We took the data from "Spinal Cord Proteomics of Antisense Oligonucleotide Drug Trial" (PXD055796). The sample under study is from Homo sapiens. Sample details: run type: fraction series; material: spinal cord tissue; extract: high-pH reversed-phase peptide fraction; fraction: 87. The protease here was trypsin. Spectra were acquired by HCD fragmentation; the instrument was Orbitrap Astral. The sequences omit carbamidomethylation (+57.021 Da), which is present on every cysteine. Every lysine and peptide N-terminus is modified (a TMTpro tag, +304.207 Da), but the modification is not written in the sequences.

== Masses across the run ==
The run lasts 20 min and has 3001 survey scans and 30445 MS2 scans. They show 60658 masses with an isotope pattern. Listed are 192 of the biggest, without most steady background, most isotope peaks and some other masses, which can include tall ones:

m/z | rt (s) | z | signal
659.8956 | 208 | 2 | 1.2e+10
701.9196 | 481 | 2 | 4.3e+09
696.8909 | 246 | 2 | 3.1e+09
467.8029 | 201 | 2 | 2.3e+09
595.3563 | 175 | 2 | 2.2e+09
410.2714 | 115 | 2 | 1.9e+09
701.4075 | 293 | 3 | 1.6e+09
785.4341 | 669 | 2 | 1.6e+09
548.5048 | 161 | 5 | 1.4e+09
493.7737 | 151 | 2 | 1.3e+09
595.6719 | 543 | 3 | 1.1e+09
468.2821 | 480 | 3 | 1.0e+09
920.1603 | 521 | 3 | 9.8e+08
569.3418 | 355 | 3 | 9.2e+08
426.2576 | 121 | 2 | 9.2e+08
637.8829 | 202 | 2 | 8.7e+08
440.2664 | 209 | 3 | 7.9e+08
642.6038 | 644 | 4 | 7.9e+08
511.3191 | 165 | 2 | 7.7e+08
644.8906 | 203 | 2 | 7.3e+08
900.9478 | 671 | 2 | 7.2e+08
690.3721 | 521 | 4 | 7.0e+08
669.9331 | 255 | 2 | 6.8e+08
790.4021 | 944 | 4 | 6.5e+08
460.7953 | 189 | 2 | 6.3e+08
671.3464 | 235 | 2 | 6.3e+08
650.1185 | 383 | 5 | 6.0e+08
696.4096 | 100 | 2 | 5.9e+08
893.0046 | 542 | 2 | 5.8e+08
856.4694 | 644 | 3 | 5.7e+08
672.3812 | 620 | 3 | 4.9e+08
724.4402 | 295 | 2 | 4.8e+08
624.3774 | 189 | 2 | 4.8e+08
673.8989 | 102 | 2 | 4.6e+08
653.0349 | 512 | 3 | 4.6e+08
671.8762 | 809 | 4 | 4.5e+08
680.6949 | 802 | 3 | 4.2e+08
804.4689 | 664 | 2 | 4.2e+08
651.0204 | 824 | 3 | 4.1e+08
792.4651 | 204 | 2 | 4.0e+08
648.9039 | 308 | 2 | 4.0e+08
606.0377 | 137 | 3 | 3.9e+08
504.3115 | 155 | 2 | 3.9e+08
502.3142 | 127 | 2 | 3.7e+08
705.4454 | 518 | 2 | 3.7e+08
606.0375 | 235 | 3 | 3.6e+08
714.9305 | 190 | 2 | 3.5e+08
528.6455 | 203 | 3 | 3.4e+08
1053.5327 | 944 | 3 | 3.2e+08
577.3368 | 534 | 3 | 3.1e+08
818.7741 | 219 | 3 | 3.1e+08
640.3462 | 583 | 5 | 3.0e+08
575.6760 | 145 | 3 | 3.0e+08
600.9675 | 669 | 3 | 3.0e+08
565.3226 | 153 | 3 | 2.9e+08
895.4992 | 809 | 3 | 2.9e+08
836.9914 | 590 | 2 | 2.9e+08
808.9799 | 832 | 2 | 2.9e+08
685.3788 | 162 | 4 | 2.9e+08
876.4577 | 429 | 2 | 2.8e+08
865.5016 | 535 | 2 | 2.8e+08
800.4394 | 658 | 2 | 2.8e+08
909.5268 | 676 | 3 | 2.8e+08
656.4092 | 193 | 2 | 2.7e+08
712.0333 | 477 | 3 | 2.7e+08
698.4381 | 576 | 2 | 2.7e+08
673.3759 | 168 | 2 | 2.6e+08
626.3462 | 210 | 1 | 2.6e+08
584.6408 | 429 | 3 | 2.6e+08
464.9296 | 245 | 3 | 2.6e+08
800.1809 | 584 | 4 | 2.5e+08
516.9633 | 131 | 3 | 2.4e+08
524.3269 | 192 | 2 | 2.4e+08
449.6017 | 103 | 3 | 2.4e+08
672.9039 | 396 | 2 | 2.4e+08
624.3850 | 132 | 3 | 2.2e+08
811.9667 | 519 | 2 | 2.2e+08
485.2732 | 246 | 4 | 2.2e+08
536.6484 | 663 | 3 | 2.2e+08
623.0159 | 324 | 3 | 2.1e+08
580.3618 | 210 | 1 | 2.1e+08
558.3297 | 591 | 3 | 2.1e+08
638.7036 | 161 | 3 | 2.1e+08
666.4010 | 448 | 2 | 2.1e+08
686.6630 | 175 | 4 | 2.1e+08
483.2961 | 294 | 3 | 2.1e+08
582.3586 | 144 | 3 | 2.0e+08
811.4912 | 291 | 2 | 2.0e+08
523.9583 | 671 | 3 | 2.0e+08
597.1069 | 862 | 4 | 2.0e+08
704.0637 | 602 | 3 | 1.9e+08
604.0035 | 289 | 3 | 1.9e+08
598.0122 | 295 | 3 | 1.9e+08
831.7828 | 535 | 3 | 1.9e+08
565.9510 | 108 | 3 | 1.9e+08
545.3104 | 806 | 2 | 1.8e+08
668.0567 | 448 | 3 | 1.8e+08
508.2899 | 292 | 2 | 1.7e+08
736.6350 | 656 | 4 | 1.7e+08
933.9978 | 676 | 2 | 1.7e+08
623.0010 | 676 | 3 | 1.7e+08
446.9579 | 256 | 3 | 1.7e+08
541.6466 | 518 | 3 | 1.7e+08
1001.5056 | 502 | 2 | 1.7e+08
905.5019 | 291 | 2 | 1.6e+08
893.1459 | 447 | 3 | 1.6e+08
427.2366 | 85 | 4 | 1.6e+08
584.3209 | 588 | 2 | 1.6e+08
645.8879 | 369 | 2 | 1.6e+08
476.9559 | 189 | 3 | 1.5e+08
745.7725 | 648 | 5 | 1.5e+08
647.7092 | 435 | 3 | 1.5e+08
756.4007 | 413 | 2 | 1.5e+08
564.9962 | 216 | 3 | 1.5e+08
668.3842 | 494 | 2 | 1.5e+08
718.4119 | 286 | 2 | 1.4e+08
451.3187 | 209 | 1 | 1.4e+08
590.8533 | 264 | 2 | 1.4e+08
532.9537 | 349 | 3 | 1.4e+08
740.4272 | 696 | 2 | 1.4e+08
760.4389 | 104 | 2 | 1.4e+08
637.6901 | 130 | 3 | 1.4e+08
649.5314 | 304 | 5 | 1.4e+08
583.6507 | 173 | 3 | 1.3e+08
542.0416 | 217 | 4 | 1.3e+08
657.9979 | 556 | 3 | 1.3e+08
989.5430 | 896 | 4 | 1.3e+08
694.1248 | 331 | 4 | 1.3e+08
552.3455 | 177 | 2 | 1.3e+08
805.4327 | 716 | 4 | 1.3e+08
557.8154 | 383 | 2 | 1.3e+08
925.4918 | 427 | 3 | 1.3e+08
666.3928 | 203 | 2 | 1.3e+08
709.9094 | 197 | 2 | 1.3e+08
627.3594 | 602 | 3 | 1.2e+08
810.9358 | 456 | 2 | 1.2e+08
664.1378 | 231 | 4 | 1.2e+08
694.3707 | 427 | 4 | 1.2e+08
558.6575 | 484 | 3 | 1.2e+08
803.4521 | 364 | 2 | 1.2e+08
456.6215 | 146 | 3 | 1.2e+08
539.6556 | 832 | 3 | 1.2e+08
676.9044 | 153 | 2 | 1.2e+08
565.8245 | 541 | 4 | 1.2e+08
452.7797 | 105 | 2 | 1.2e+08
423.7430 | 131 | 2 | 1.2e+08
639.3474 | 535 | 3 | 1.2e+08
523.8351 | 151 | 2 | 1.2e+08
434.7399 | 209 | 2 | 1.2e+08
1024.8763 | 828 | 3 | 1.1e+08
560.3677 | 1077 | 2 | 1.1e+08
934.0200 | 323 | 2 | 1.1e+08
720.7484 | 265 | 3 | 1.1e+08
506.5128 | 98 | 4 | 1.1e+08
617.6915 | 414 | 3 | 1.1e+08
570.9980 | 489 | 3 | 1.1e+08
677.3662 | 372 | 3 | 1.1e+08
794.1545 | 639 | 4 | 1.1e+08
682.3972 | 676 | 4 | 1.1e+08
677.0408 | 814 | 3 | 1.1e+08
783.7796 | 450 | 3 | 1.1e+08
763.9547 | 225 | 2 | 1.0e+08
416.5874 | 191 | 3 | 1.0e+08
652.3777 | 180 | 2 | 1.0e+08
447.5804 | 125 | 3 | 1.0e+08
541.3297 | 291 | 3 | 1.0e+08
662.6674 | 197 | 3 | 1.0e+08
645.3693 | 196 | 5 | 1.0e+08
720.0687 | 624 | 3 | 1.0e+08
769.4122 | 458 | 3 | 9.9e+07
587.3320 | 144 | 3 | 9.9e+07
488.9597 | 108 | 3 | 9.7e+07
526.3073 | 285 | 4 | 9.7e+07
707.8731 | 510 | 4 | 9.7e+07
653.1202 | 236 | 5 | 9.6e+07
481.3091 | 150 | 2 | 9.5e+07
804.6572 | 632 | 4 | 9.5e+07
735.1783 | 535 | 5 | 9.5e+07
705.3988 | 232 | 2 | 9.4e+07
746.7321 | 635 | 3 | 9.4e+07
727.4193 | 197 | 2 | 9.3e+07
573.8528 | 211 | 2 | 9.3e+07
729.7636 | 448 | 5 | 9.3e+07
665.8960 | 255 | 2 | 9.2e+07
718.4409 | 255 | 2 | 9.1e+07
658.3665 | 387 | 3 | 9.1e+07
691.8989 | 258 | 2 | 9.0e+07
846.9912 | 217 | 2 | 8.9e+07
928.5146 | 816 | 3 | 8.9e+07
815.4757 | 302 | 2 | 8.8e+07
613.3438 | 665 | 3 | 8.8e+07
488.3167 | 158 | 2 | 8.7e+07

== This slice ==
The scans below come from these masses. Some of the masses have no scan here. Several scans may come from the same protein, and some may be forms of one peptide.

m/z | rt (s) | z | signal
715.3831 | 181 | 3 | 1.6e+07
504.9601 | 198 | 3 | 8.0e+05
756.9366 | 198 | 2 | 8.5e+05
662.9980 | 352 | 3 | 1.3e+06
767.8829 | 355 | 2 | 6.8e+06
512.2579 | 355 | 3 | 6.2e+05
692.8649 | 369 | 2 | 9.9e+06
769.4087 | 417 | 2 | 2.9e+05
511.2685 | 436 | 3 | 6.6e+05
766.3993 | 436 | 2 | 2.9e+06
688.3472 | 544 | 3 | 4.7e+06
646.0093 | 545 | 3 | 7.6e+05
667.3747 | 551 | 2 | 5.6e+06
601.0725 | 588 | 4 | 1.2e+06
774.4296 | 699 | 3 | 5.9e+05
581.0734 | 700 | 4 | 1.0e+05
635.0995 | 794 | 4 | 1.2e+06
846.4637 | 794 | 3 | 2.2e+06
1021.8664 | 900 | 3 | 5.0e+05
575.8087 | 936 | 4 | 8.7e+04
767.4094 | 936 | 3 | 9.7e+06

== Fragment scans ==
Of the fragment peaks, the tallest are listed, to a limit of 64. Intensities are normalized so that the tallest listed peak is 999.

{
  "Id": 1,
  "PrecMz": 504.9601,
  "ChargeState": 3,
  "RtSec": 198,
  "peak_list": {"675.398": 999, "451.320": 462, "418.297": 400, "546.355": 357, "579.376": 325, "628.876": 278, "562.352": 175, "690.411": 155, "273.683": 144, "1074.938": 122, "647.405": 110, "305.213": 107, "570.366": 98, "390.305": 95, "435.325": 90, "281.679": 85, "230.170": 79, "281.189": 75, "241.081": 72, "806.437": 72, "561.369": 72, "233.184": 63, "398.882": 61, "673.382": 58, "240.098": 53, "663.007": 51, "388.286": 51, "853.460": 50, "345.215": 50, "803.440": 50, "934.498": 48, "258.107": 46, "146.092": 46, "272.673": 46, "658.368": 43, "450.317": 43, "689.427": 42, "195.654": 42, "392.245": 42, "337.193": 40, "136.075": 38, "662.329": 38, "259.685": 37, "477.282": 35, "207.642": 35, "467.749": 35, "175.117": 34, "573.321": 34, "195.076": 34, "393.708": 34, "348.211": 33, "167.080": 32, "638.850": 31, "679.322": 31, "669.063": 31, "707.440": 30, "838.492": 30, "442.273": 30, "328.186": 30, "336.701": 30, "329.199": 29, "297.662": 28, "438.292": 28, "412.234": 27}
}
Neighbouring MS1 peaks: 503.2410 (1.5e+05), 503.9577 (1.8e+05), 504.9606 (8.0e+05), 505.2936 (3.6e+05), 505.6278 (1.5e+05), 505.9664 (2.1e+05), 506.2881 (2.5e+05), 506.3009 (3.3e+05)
Best match: IQEMQQK
Estimated confidence: confident, 99%
Other candidates: none close
What each peak is:
ion	m/z
int(QE-H2O)	240.10
int(QE)	258.11
y2-NH3++	281.68
cleaved tag	305.21
a1	390.31
b1	418.30
y1	451.32
b2	546.36
y2-H2O	561.37
y2-NH3	562.35
y2	579.38
a3	647.41
b3-NH3	658.37
b3	675.40
y3-H2O	689.43
y3-NH3	690.41
y3	707.44
b4	806.44
b5	934.50

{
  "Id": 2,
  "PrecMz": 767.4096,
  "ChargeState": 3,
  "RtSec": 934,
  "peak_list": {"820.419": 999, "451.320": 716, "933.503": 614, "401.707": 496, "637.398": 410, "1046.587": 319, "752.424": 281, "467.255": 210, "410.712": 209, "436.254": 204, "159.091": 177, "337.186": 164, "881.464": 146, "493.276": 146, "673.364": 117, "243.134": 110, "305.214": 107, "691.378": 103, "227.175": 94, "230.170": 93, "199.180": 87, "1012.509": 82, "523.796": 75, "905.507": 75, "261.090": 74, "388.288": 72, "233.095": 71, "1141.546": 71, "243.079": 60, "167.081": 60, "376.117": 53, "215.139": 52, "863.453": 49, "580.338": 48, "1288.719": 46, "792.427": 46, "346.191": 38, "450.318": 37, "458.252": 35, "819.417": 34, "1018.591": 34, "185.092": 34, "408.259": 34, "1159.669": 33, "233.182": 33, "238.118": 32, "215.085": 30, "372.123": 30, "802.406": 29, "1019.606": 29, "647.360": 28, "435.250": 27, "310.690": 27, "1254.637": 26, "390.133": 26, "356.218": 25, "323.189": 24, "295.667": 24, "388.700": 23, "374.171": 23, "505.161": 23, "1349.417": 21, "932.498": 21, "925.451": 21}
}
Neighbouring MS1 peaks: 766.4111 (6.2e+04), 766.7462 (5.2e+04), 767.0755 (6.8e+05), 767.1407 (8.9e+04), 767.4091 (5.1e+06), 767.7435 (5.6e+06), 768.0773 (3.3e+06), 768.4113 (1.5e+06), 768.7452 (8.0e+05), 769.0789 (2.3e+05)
Best match: MGPTELLIEMEDWK
Estimated confidence: confident, 99%
Other candidates: none close
What each peak is:
ion	m/z
Imm-W	159.09
int(LL-CO)	199.18
int(EL-CO)	215.14
int(LL)	227.18
int(EM-CO)	233.10
int(EM-H2O)	243.08
int(EL)	243.13
int(EM)	261.09
cleaved tag	305.21
y2-NH3++	310.69
int(ELL)	356.22
int(EME-H2O)	372.12
int(MED)	376.12
int(EME)	390.13
a1	408.26
b1	436.25
y1	451.32
b2	493.28
int(EMED)	505.16
y2	637.40
b4-H2O	673.36
b4	691.38
y3	752.42
a5	792.43
b5-H2O	802.41
b5	820.42
y4-H2O	863.45
y4	881.46
a6	905.51
b6	933.50
y5	1012.51
a7	1018.59
b7	1046.59
y6	1141.55
b8	1159.67
y7	1254.64
b9	1288.72

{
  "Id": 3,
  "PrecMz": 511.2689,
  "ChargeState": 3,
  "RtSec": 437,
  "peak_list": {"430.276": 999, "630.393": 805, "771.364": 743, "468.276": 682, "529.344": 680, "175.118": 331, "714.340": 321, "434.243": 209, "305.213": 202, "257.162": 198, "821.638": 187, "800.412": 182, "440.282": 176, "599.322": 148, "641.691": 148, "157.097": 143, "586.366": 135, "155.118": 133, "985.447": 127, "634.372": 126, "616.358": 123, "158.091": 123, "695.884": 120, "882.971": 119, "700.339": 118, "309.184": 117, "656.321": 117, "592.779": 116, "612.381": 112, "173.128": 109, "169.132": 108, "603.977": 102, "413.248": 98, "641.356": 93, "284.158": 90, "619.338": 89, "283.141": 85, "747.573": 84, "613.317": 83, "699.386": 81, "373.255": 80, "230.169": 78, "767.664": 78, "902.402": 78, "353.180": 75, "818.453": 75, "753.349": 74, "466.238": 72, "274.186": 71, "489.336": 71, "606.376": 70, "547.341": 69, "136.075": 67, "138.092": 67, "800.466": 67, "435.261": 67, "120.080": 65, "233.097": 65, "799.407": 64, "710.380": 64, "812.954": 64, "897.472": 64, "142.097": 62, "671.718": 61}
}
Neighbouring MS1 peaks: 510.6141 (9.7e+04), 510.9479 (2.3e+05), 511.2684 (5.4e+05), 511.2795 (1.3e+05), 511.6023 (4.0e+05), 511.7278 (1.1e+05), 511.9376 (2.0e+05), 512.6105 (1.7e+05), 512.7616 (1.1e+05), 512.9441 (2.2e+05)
Best match: YMDGMTVGVVR
Estimated confidence: confident, 99%
Other candidates: none close
What each peak is:
ion	m/z
Imm-Y	136.08
int(VG)	157.10
y1-NH3	158.09
y1	175.12
int(MT)	233.10
y2-NH3	257.16
y2	274.19
cleaved tag	305.21
y3	373.26
y4-NH3	413.25
y4	430.28
a1	440.28
b1	468.28
y5	529.34
b2	599.32
y6-H2O	612.38
y6	630.39
b3	714.34
b4-H2O	753.35
b4	771.36
y8	818.45
b5	902.40
b6-H2O	985.45

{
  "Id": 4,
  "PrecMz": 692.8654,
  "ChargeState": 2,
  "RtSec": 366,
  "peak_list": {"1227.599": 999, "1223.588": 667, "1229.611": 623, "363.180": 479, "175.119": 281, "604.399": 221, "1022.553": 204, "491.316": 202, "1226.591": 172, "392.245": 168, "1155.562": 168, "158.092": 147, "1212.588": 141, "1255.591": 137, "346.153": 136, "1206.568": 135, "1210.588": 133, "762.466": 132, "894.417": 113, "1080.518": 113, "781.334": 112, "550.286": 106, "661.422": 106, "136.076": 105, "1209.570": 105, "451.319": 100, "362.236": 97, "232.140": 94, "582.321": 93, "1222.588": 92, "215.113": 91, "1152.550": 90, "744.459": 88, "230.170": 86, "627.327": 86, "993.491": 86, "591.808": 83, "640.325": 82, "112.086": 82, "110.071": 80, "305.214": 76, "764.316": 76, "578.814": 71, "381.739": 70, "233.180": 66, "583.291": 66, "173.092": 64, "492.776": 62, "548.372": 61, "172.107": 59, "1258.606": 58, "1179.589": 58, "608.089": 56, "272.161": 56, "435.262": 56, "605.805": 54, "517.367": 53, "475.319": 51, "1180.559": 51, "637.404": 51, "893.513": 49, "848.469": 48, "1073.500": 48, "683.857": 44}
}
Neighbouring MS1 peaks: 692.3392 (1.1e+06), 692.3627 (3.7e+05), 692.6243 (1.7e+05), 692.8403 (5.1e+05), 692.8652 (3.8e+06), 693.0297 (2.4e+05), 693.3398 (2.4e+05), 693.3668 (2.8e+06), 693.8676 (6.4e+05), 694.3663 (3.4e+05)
Best match: SVLGTMEMGR
Estimated confidence: confident, 99%
Other candidates: none close
What each peak is:
ion	m/z
Imm-R-NH3	112.09
y1-NH3	158.09
y1	175.12
y2-NH3	215.11
y2	232.14
int(LGT)	272.16
cleaved tag	305.21
y3-NH3	346.15
y3	363.18
b1	392.25
b2	491.32
b3	604.40
b4	661.42
precursor-H2O++	683.86
b5-H2O	744.46
b5	762.47
y7-NH3	764.32
y7	781.33
b6	893.51
y8	894.42
y9	993.49
b7	1022.55

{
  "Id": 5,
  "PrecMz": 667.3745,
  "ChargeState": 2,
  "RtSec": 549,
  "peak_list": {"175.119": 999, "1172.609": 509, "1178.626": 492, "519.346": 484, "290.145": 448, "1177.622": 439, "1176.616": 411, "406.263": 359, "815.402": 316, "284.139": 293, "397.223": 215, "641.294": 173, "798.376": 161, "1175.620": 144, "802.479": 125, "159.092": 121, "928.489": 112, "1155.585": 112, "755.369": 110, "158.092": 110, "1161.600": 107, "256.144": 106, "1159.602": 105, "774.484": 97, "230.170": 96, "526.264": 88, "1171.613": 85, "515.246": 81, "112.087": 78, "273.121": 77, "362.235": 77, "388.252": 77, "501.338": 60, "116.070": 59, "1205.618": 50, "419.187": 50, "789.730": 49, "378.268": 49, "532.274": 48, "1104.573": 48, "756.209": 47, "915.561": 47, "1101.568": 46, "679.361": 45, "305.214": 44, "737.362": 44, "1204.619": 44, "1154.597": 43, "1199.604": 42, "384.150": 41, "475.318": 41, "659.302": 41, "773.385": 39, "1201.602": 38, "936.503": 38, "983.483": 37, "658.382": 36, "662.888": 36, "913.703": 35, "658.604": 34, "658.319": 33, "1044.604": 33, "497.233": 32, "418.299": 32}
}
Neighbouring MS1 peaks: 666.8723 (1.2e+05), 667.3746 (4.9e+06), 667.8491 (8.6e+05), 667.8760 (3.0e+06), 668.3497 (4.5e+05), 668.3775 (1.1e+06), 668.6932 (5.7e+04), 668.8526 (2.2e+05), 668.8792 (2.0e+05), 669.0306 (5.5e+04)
Best match: TIPWLEDR
Estimated confidence: confident, 99%
Other candidates: none close
What each peak is:
ion	m/z
Imm-R-NH3	112.09
y1-NH3	158.09
Imm-W	159.09
y1	175.12
int(PW-CO)	256.14
y2-NH3	273.12
int(PW)	284.14
y2	290.15
cleaved tag	305.21
a1	378.27
int(IPW)	397.22
b1	406.26
y3	419.19
b2-H2O	501.34
y4-NH3	515.25
b2	519.35
int(PWLE)	526.26
y4	532.27
int(PWLED)	641.29
a4	774.48
y6-NH3	798.38
b4	802.48
y6	815.40
b5	915.56
y7	928.49
b6	1044.60

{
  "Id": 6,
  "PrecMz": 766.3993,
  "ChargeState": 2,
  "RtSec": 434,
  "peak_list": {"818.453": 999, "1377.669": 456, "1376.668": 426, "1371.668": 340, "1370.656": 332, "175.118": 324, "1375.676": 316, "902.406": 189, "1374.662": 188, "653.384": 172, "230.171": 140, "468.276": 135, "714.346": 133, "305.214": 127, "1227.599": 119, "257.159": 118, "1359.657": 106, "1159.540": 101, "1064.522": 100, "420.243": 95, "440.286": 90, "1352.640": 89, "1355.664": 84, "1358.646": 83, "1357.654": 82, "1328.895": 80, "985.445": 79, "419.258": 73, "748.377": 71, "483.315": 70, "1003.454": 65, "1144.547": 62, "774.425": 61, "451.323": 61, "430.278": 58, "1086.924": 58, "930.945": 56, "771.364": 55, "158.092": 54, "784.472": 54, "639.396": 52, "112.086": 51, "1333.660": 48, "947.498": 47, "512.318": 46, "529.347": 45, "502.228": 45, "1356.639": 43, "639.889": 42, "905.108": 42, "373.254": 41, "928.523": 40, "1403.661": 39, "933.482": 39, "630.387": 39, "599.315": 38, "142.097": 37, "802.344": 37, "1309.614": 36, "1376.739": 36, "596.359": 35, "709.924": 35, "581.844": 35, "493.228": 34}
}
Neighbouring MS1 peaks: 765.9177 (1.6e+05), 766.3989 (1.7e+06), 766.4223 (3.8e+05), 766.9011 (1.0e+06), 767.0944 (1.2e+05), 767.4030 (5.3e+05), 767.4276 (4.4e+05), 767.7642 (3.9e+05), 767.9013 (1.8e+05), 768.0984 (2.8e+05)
Same neutral mass as scan 3, in a different charge state and at about the same time. Shared peaks include scan 3's b4, b5, y1, y3, y4, y5, y6 and y8.
Best match: YMDGMTVGVVR
Estimated confidence: confident, 99%
Other candidates: none close
What each peak is:
ion	m/z
Imm-R-NH3	112.09
y1-NH3	158.09
y1	175.12
y2-NH3	257.16
cleaved tag	305.21
y3	373.25
y4	430.28
a1	440.29
b1	468.28
y5-NH3	512.32
y5	529.35
b2	599.32
y6	630.39
b3	714.35
b4	771.36
y8	818.45
b5	902.41
y9	933.48
b6-H2O	985.45
b6	1003.45
y10	1064.52
b8	1159.54

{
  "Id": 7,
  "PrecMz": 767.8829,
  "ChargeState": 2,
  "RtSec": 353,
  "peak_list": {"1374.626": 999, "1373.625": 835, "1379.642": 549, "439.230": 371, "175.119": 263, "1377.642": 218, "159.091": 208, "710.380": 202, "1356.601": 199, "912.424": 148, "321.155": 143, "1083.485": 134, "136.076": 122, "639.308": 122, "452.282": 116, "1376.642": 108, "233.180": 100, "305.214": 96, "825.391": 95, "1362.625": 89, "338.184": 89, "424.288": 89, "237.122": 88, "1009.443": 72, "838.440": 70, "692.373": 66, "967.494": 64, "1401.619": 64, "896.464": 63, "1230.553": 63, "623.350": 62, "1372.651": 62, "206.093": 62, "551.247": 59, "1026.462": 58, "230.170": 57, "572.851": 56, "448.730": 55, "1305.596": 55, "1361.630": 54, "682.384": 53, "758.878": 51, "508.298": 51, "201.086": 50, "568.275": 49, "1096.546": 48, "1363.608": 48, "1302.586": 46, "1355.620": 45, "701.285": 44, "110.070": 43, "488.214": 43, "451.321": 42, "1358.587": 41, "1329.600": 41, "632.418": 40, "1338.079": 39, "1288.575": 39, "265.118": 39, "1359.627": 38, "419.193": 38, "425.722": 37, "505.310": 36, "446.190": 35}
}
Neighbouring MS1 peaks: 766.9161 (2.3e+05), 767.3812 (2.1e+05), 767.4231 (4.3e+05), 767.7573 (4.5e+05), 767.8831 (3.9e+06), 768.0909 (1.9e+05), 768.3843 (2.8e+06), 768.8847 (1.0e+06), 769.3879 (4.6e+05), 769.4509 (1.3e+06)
Best match: FGNSWAETYR
Estimated confidence: confident, 99%
Other candidates: none close
What each peak is:
ion	m/z
Imm-Y	136.08
Imm-W	159.09
y1	175.12
cleaved tag	305.21
y2-NH3	321.16
y2	338.18
a1	424.29
y3	439.23
b1	452.28
int(WAET)	488.21
y4-NH3	551.25
y4	568.28
b3	623.35
y5	639.31
a4	682.38
b4-H2O	692.37
b4	710.38
precursor-H2O++	758.88
y6	825.39
b5	896.46
y7	912.42
b6	967.49
y8-NH3	1009.44
y8	1026.46
y9	1083.49
b7	1096.55

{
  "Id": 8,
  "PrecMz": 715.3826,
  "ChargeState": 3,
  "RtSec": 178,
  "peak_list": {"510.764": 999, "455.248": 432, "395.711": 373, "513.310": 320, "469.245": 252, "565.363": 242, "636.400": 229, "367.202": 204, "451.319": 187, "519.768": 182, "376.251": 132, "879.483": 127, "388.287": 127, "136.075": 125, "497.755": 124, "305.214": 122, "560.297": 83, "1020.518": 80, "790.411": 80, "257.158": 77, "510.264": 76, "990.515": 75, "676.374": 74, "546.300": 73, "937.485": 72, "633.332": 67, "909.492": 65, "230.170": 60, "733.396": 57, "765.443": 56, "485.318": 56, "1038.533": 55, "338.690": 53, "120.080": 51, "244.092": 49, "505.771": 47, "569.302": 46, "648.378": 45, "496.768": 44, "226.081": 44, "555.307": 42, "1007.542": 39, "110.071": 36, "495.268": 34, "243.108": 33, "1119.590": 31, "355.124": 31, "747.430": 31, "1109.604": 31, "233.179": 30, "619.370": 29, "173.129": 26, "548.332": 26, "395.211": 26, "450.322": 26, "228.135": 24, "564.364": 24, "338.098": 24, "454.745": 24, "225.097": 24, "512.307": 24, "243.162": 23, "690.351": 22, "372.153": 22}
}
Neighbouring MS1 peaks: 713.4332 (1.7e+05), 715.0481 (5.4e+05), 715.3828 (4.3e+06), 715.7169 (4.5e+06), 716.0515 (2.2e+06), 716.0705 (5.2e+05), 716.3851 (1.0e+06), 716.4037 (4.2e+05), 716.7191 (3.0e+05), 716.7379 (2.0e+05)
Best match: AHYGGFTVQNEANK
Estimated confidence: confident, 99%
Other candidates: none close
What each peak is:
ion	m/z
Imm-H	110.07
Imm-F	120.08
Imm-Y	136.08
int(NE-H2O)	226.08
int(VQ)	228.14
int(QN)	243.11
int(NE)	244.09
b2++	257.16
cleaved tag	305.21
b3++	338.69
b4++	367.20
int(QNE)	372.15
b1	376.25
b5++	395.71
y1	451.32
b6++	469.25
a2	485.32
y6-H2O++	495.27
b7-H2O++	510.76
b2	513.31
b7++	519.77
y2-NH3	548.33
b8-H2O++	560.30
y2	565.36
b8++	569.30
y3-NH3	619.37
b9++	633.33
y3	636.40
a3	648.38
b3	676.37
b10++	690.35
b4	733.40
y4-H2O	747.43
y4	765.44
b5	790.41
y5	879.48
a6	909.49
b6	937.49
y6-NH3	990.52
y6	1007.54
b7-H2O	1020.52
b7	1038.53
b8-H2O	1119.59

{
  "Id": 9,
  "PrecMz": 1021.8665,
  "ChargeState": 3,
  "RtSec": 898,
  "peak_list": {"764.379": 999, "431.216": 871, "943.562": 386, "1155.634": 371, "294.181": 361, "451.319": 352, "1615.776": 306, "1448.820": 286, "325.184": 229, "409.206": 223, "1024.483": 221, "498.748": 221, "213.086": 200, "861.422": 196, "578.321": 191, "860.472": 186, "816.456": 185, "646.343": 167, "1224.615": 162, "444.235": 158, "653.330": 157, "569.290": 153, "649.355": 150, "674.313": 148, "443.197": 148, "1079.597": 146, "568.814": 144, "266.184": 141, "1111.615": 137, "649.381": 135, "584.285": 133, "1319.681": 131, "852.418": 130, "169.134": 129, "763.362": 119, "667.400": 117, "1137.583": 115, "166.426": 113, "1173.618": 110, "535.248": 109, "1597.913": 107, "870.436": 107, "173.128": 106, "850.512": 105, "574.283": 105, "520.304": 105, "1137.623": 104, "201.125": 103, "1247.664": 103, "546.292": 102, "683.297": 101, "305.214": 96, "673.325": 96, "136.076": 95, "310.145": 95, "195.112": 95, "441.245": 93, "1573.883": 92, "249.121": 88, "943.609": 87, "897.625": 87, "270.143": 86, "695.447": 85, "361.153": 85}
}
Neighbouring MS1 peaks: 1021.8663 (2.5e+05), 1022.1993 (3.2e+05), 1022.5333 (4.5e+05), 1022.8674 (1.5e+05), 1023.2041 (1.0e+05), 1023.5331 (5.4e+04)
Best match: SQEDPYLSIYDPPVPDFTIMK
Estimated confidence: confident, 99%
Other candidates: none close
What each peak is:
ion	m/z
Imm-Y	136.08
int(PPV)	294.18
cleaved tag	305.21
int(DPPV)	409.21
y1	451.32
b2	520.30
int(PDFTI)	574.28
y7++	578.32
b3	649.36
int(PPVPDF)	653.33
y3	695.45
b4	764.38
b5	861.42
y5	943.56
b6	1024.48
b7	1137.58
y7-H2O	1137.62
y7	1155.63
b8	1224.62
b9-H2O	1319.68
y10	1448.82
b11	1615.78

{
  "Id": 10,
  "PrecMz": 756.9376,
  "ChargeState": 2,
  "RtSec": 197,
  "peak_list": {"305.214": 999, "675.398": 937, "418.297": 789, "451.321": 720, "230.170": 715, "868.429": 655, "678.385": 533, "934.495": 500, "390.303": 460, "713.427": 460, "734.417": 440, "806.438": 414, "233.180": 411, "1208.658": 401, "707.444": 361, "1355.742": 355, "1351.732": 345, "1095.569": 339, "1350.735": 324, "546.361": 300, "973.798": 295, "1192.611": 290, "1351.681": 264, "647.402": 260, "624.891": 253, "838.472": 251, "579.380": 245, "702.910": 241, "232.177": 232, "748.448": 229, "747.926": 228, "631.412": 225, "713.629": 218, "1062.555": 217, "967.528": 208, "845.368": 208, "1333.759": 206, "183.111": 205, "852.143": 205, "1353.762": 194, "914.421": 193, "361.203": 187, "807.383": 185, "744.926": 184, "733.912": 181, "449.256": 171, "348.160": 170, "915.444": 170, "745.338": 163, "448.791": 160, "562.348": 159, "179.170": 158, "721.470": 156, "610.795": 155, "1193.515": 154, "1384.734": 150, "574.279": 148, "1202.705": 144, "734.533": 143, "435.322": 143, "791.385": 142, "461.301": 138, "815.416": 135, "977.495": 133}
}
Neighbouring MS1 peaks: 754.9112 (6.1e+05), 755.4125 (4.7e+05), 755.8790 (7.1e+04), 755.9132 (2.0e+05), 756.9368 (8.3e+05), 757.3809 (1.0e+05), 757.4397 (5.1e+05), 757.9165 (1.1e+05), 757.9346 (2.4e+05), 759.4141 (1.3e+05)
The same neutral mass as scan 1, at another charge and at about the same time. The peaks in common include that scan's b1, b2, b3, b4, b5, y1, y2 and y3.
Best match: IQEMQQK
Estimated confidence: confident, 99%
Other candidates: none close
What each peak is:
ion	m/z
cleaved tag	305.21
a1	390.30
b1	418.30
y1	451.32
b2	546.36
y2-NH3	562.35
y2	579.38
a3	647.40
b3	675.40
y3	707.44
precursor-H2O++	747.93
b4	806.44
y4	838.47
b5	934.50
y5	967.53
b6	1062.56
y6	1095.57

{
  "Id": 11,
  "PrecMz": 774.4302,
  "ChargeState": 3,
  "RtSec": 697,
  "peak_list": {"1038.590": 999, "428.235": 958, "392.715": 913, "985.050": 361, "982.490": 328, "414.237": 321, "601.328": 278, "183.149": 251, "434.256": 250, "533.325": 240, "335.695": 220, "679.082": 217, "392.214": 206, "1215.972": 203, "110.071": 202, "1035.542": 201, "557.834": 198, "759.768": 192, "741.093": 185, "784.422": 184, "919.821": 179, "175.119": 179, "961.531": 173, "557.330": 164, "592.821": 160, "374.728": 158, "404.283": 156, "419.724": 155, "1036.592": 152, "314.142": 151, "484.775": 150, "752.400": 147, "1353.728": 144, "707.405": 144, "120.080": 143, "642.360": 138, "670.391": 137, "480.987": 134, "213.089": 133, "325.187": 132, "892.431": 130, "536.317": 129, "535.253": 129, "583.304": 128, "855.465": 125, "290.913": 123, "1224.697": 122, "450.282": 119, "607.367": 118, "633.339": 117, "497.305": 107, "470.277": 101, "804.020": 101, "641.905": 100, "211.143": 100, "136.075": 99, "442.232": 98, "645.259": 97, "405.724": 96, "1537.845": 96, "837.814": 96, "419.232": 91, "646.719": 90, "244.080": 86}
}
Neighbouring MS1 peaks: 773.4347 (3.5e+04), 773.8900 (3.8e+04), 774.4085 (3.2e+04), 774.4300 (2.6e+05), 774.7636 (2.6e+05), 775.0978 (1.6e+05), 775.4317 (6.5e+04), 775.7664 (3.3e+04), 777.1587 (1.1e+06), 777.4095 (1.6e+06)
Best match: LDHNALESVPLNLPESLR
Estimated confidence: confident, 99%
Other candidates: none close
What each peak is:
ion	m/z
Imm-H	110.07
y1	175.12
int(PL-CO)	183.15
int(PL)	211.14
int(PLN)	325.19
b3++	335.70
b4++	392.72
y7-H2O++	405.72
b5-H2O++	419.23
b5-NH3++	419.72
b5++	428.24
b6++	484.78
b2	533.33
b8++	592.82
y5	601.33
b9-H2O++	633.34
b9++	642.36
b3	670.39
b4	784.42
b5	855.47
y9	1038.59
y11	1224.70
y12	1353.73
y14	1537.85

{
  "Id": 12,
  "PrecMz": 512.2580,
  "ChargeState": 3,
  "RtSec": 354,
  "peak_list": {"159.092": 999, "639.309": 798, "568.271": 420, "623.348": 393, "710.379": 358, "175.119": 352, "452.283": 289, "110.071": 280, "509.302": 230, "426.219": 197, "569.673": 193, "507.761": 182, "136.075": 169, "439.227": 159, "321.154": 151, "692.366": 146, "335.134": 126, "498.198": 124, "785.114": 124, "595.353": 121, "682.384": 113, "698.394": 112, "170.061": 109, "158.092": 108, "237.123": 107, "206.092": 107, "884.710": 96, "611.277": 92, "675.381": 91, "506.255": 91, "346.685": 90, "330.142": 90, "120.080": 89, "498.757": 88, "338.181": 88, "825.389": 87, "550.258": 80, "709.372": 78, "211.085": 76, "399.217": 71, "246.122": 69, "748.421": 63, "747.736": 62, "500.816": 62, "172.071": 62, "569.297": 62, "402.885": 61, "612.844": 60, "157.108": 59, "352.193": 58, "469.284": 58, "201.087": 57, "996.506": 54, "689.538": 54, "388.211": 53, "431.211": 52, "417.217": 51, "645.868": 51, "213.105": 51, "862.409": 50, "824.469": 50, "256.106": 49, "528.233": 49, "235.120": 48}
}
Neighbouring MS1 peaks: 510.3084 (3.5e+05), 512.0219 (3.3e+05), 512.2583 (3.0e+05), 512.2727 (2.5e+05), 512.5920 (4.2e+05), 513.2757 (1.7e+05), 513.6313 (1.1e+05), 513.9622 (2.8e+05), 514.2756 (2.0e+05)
Same neutral mass as scan 7, at another charge and at about the same time. Shared peaks include scan 7's b3, b4, y1, y2, y3, y4, y5 and y6.
Best match: FGNSWAETYR
Estimated confidence: confident, 99%
Other candidates: none close
What each peak is:
ion	m/z
Imm-F	120.08
Imm-Y	136.08
y1-H2O	157.11
y1-NH3	158.09
Imm-W	159.09
int(GN)	172.07
y1	175.12
int(AE)	201.09
y2-NH3	321.15
y2	338.18
y3	439.23
b1	452.28
precursor-H2O+++	506.26
b2	509.30
y4-H2O	550.26
y4	568.27
a3	595.35
b3	623.35
y5	639.31
a4	682.38
b4-H2O	692.37
b4	710.38
y6	825.39

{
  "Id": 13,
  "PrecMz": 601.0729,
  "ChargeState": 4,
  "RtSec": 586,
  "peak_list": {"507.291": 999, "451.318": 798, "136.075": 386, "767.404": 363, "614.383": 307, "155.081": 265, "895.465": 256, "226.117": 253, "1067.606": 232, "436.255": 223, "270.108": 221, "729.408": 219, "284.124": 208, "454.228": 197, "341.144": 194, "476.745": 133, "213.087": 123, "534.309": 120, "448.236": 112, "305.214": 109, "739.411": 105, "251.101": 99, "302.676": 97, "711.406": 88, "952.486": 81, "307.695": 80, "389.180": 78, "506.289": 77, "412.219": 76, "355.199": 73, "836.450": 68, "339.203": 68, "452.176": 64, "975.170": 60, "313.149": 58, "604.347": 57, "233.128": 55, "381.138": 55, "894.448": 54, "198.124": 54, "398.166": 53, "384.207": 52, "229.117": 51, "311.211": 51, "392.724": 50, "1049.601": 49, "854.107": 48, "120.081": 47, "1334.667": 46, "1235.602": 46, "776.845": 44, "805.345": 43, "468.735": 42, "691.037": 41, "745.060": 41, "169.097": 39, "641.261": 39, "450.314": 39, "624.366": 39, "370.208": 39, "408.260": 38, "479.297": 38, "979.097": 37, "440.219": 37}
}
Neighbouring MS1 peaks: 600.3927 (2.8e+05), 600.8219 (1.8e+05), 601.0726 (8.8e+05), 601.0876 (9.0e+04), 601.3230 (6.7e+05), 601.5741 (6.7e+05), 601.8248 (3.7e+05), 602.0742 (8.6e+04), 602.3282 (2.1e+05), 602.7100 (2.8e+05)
Best match: MAPYQGPDAVPGALDYK
Estimated confidence: confident, 99%
Other candidates: none close
What each peak is:
ion	m/z
Imm-Y	136.08
int(GP)	155.08
int(AP)	169.10
int(PD)	213.09
int(PGA)	226.12
int(LD)	229.12
int(GPD)	270.11
int(PDA)	284.12
cleaved tag	305.21
y2++	307.70
int(PGAL)	339.20
int(GPDA)	341.14
int(PYQ)	389.18
int(QGPD)	398.17
a1	408.26
b1	436.26
y1	451.32
int(PGALD)	454.23
a2	479.30
b2	507.29
y7++	534.31
b3	604.35
y2	614.38
y3	729.41
a4	739.41
b4	767.40
b5	895.47
b6	952.49
y7-H2O	1049.60
y7	1067.61
b9	1235.60
b10	1334.67

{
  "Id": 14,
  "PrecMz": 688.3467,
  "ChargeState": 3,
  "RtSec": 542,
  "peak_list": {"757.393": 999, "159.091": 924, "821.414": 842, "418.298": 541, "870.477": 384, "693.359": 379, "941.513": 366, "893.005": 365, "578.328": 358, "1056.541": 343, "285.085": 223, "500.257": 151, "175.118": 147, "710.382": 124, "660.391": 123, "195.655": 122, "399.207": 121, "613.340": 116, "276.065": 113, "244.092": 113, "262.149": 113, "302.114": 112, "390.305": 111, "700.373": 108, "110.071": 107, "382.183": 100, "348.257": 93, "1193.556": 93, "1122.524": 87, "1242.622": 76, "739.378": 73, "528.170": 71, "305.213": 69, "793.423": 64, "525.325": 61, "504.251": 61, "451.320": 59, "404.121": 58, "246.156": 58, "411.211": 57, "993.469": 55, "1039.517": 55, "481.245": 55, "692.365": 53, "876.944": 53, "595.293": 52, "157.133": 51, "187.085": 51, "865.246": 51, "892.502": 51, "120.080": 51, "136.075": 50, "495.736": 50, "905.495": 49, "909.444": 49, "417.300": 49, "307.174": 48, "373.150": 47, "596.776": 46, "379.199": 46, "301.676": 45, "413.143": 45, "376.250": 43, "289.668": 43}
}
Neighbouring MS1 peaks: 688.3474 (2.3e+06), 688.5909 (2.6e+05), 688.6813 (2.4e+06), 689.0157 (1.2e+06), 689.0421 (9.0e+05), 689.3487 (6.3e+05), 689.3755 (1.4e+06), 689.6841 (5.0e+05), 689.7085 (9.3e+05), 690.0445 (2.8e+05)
Best match: ICDQWDALGSLTHSR
Estimated confidence: confident, 99%
Other candidates: none close
What each peak is:
ion	m/z
Imm-H	110.07
Imm-W	159.09
y1	175.12
int(DQ)	244.09
y2	262.15
int(CD)	276.07
int(WD)	302.11
cleaved tag	305.21
y5++	307.17
int(WDA)	373.15
y7++	379.20
y3-NH3	382.18
a1	390.31
y3	399.21
int(CDQ)	404.12
b1	418.30
y4	500.26
b2	578.33
y5	613.34
b3	693.36
y6	700.37
y7-H2O	739.38
y7	757.39
a4	793.42
b4	821.41
y8	870.48
y9	941.51
y10-NH3	1039.52
y10	1056.54
b6	1122.52
b7	1193.56
y11	1242.62

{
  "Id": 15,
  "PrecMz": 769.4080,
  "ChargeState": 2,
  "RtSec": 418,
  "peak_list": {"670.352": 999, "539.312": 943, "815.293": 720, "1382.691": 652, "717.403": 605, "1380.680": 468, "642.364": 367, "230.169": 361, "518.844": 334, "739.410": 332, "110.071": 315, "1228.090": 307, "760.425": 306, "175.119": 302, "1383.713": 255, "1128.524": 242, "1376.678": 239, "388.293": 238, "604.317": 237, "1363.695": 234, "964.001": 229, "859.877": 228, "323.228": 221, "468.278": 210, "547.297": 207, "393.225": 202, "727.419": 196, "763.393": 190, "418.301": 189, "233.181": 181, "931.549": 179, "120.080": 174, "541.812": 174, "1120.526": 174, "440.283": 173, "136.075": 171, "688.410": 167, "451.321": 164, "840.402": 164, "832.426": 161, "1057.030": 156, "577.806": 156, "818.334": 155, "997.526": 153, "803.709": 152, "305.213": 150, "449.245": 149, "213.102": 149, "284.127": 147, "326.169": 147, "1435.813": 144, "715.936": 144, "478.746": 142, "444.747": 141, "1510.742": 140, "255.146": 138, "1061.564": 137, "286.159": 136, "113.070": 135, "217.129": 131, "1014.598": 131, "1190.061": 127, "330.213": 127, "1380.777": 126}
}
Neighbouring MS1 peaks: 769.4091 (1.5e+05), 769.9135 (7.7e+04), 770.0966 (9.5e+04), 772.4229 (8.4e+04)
Best match: LCQDLGPGAFR
Estimated confidence: confident, 99%
Other candidates: none close
What each peak is:
ion	m/z
Imm-F	120.08
y1	175.12
cleaved tag	305.21
y3	393.23
b1	418.30
y5	547.30
y6	604.32
y7	717.40
y8	832.43
y10	1120.53
b10	1363.70

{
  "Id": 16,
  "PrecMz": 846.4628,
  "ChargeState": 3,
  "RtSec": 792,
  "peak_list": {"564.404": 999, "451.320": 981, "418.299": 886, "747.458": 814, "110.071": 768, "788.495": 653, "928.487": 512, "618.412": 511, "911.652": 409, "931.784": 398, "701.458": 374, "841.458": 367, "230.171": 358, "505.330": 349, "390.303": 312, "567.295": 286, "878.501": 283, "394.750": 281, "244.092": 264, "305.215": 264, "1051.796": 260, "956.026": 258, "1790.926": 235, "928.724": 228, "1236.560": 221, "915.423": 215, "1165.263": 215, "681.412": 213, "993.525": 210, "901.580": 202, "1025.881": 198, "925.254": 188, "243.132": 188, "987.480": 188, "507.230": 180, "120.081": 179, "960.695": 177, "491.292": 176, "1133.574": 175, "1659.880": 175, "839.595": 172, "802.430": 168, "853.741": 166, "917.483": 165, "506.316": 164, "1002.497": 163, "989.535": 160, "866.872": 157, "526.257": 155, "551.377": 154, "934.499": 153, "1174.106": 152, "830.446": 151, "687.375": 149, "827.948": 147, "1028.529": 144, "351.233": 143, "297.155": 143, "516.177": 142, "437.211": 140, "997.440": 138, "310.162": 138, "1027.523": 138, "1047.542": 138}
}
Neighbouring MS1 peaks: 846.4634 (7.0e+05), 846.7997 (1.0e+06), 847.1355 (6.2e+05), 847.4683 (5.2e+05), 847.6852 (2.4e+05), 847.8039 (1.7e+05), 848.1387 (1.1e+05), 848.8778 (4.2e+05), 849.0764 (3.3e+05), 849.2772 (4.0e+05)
Best match: ISIEMN[Deamidated]GTLEDQLSHLK
Estimated confidence: confident, 99%
Other candidates: none close
What each peak is:
ion	m/z
Imm-H	110.07
int(IE)	243.13
int(DQ)	244.09
cleaved tag	305.22
y3++	351.23
a1	390.30
y4++	394.75
b1	418.30
y1	451.32
b2	505.33
y6-H2O++	506.32
y2	564.40
b3	618.41
y3	701.46
b4	747.46
y4	788.50
y12++	830.45
b5	878.50
y5	901.58
b15++	987.48
b6	993.53
b8-H2O	1133.57
y12	1659.88
y13	1790.93

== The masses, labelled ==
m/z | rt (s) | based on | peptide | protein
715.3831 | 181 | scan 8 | AHYGGFTVQNEANK | FGB
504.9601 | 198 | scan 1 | IQEMQQK | ACTN4
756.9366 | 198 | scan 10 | IQEMQQK | ACTN4
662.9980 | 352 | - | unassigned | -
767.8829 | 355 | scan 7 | FGNSWAETYR | AKR7A2
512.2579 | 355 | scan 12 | FGNSWAETYR | AKR7A2
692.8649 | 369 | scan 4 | SVLGTMEMGR | AKR7A2
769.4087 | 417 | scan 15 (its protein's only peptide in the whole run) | LCQDLGPGAFR | SERPINF2 (rests on one peptide)
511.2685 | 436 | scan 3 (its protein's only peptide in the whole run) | YMDGMTVGVVR | FBLN1 (rests on one peptide)
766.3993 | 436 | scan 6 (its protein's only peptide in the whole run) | YMDGMTVGVVR | FBLN1 (rests on one peptide)
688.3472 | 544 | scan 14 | ICDQWDALGSLTHSR | ACTN4
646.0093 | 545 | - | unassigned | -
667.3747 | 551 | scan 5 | TIPWLEDR | ACTN4
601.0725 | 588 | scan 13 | MAPYQGPDAVPGALDYK | ACTN4
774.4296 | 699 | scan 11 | LDHNALESVPLNLPESLR | OGN
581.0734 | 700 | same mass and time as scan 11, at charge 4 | LDHNALESVPLNLPESLR | OGN
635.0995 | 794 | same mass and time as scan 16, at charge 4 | ISIEMN[Deamidated]GTLEDQLSHLK | ACTN4
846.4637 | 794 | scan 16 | ISIEMN[Deamidated]GTLEDQLSHLK | ACTN4
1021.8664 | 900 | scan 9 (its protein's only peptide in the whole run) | SQEDPYLSIYDPPVPDFTIMK | MPI (rests on one peptide)
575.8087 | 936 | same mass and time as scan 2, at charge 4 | MGPTELLIEMEDWK | FGB
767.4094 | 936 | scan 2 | MGPTELLIEMEDWK | FGB

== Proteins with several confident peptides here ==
- Scans 1, 5, 10, 13, 14 and 16: 5 peptides of Alpha-actinin-4 (ACTN4, O43707). These scans cover residues 312-319, 325-331, 498-512, 675-691 and 883-899 of its 911 residues.
- Scans 2 and 8: 2 peptides of Fibrinogen beta chain (FGB, P02675). These scans cover residues 335-348 and 354-367 of its 491 residues.
- Scans 4, 7 and 12: 2 peptides of Aflatoxin B1 aldehyde reductase member 2 (AKR7A2, O43488). These scans cover residues 40-49 and 252-261 of its 359 residues.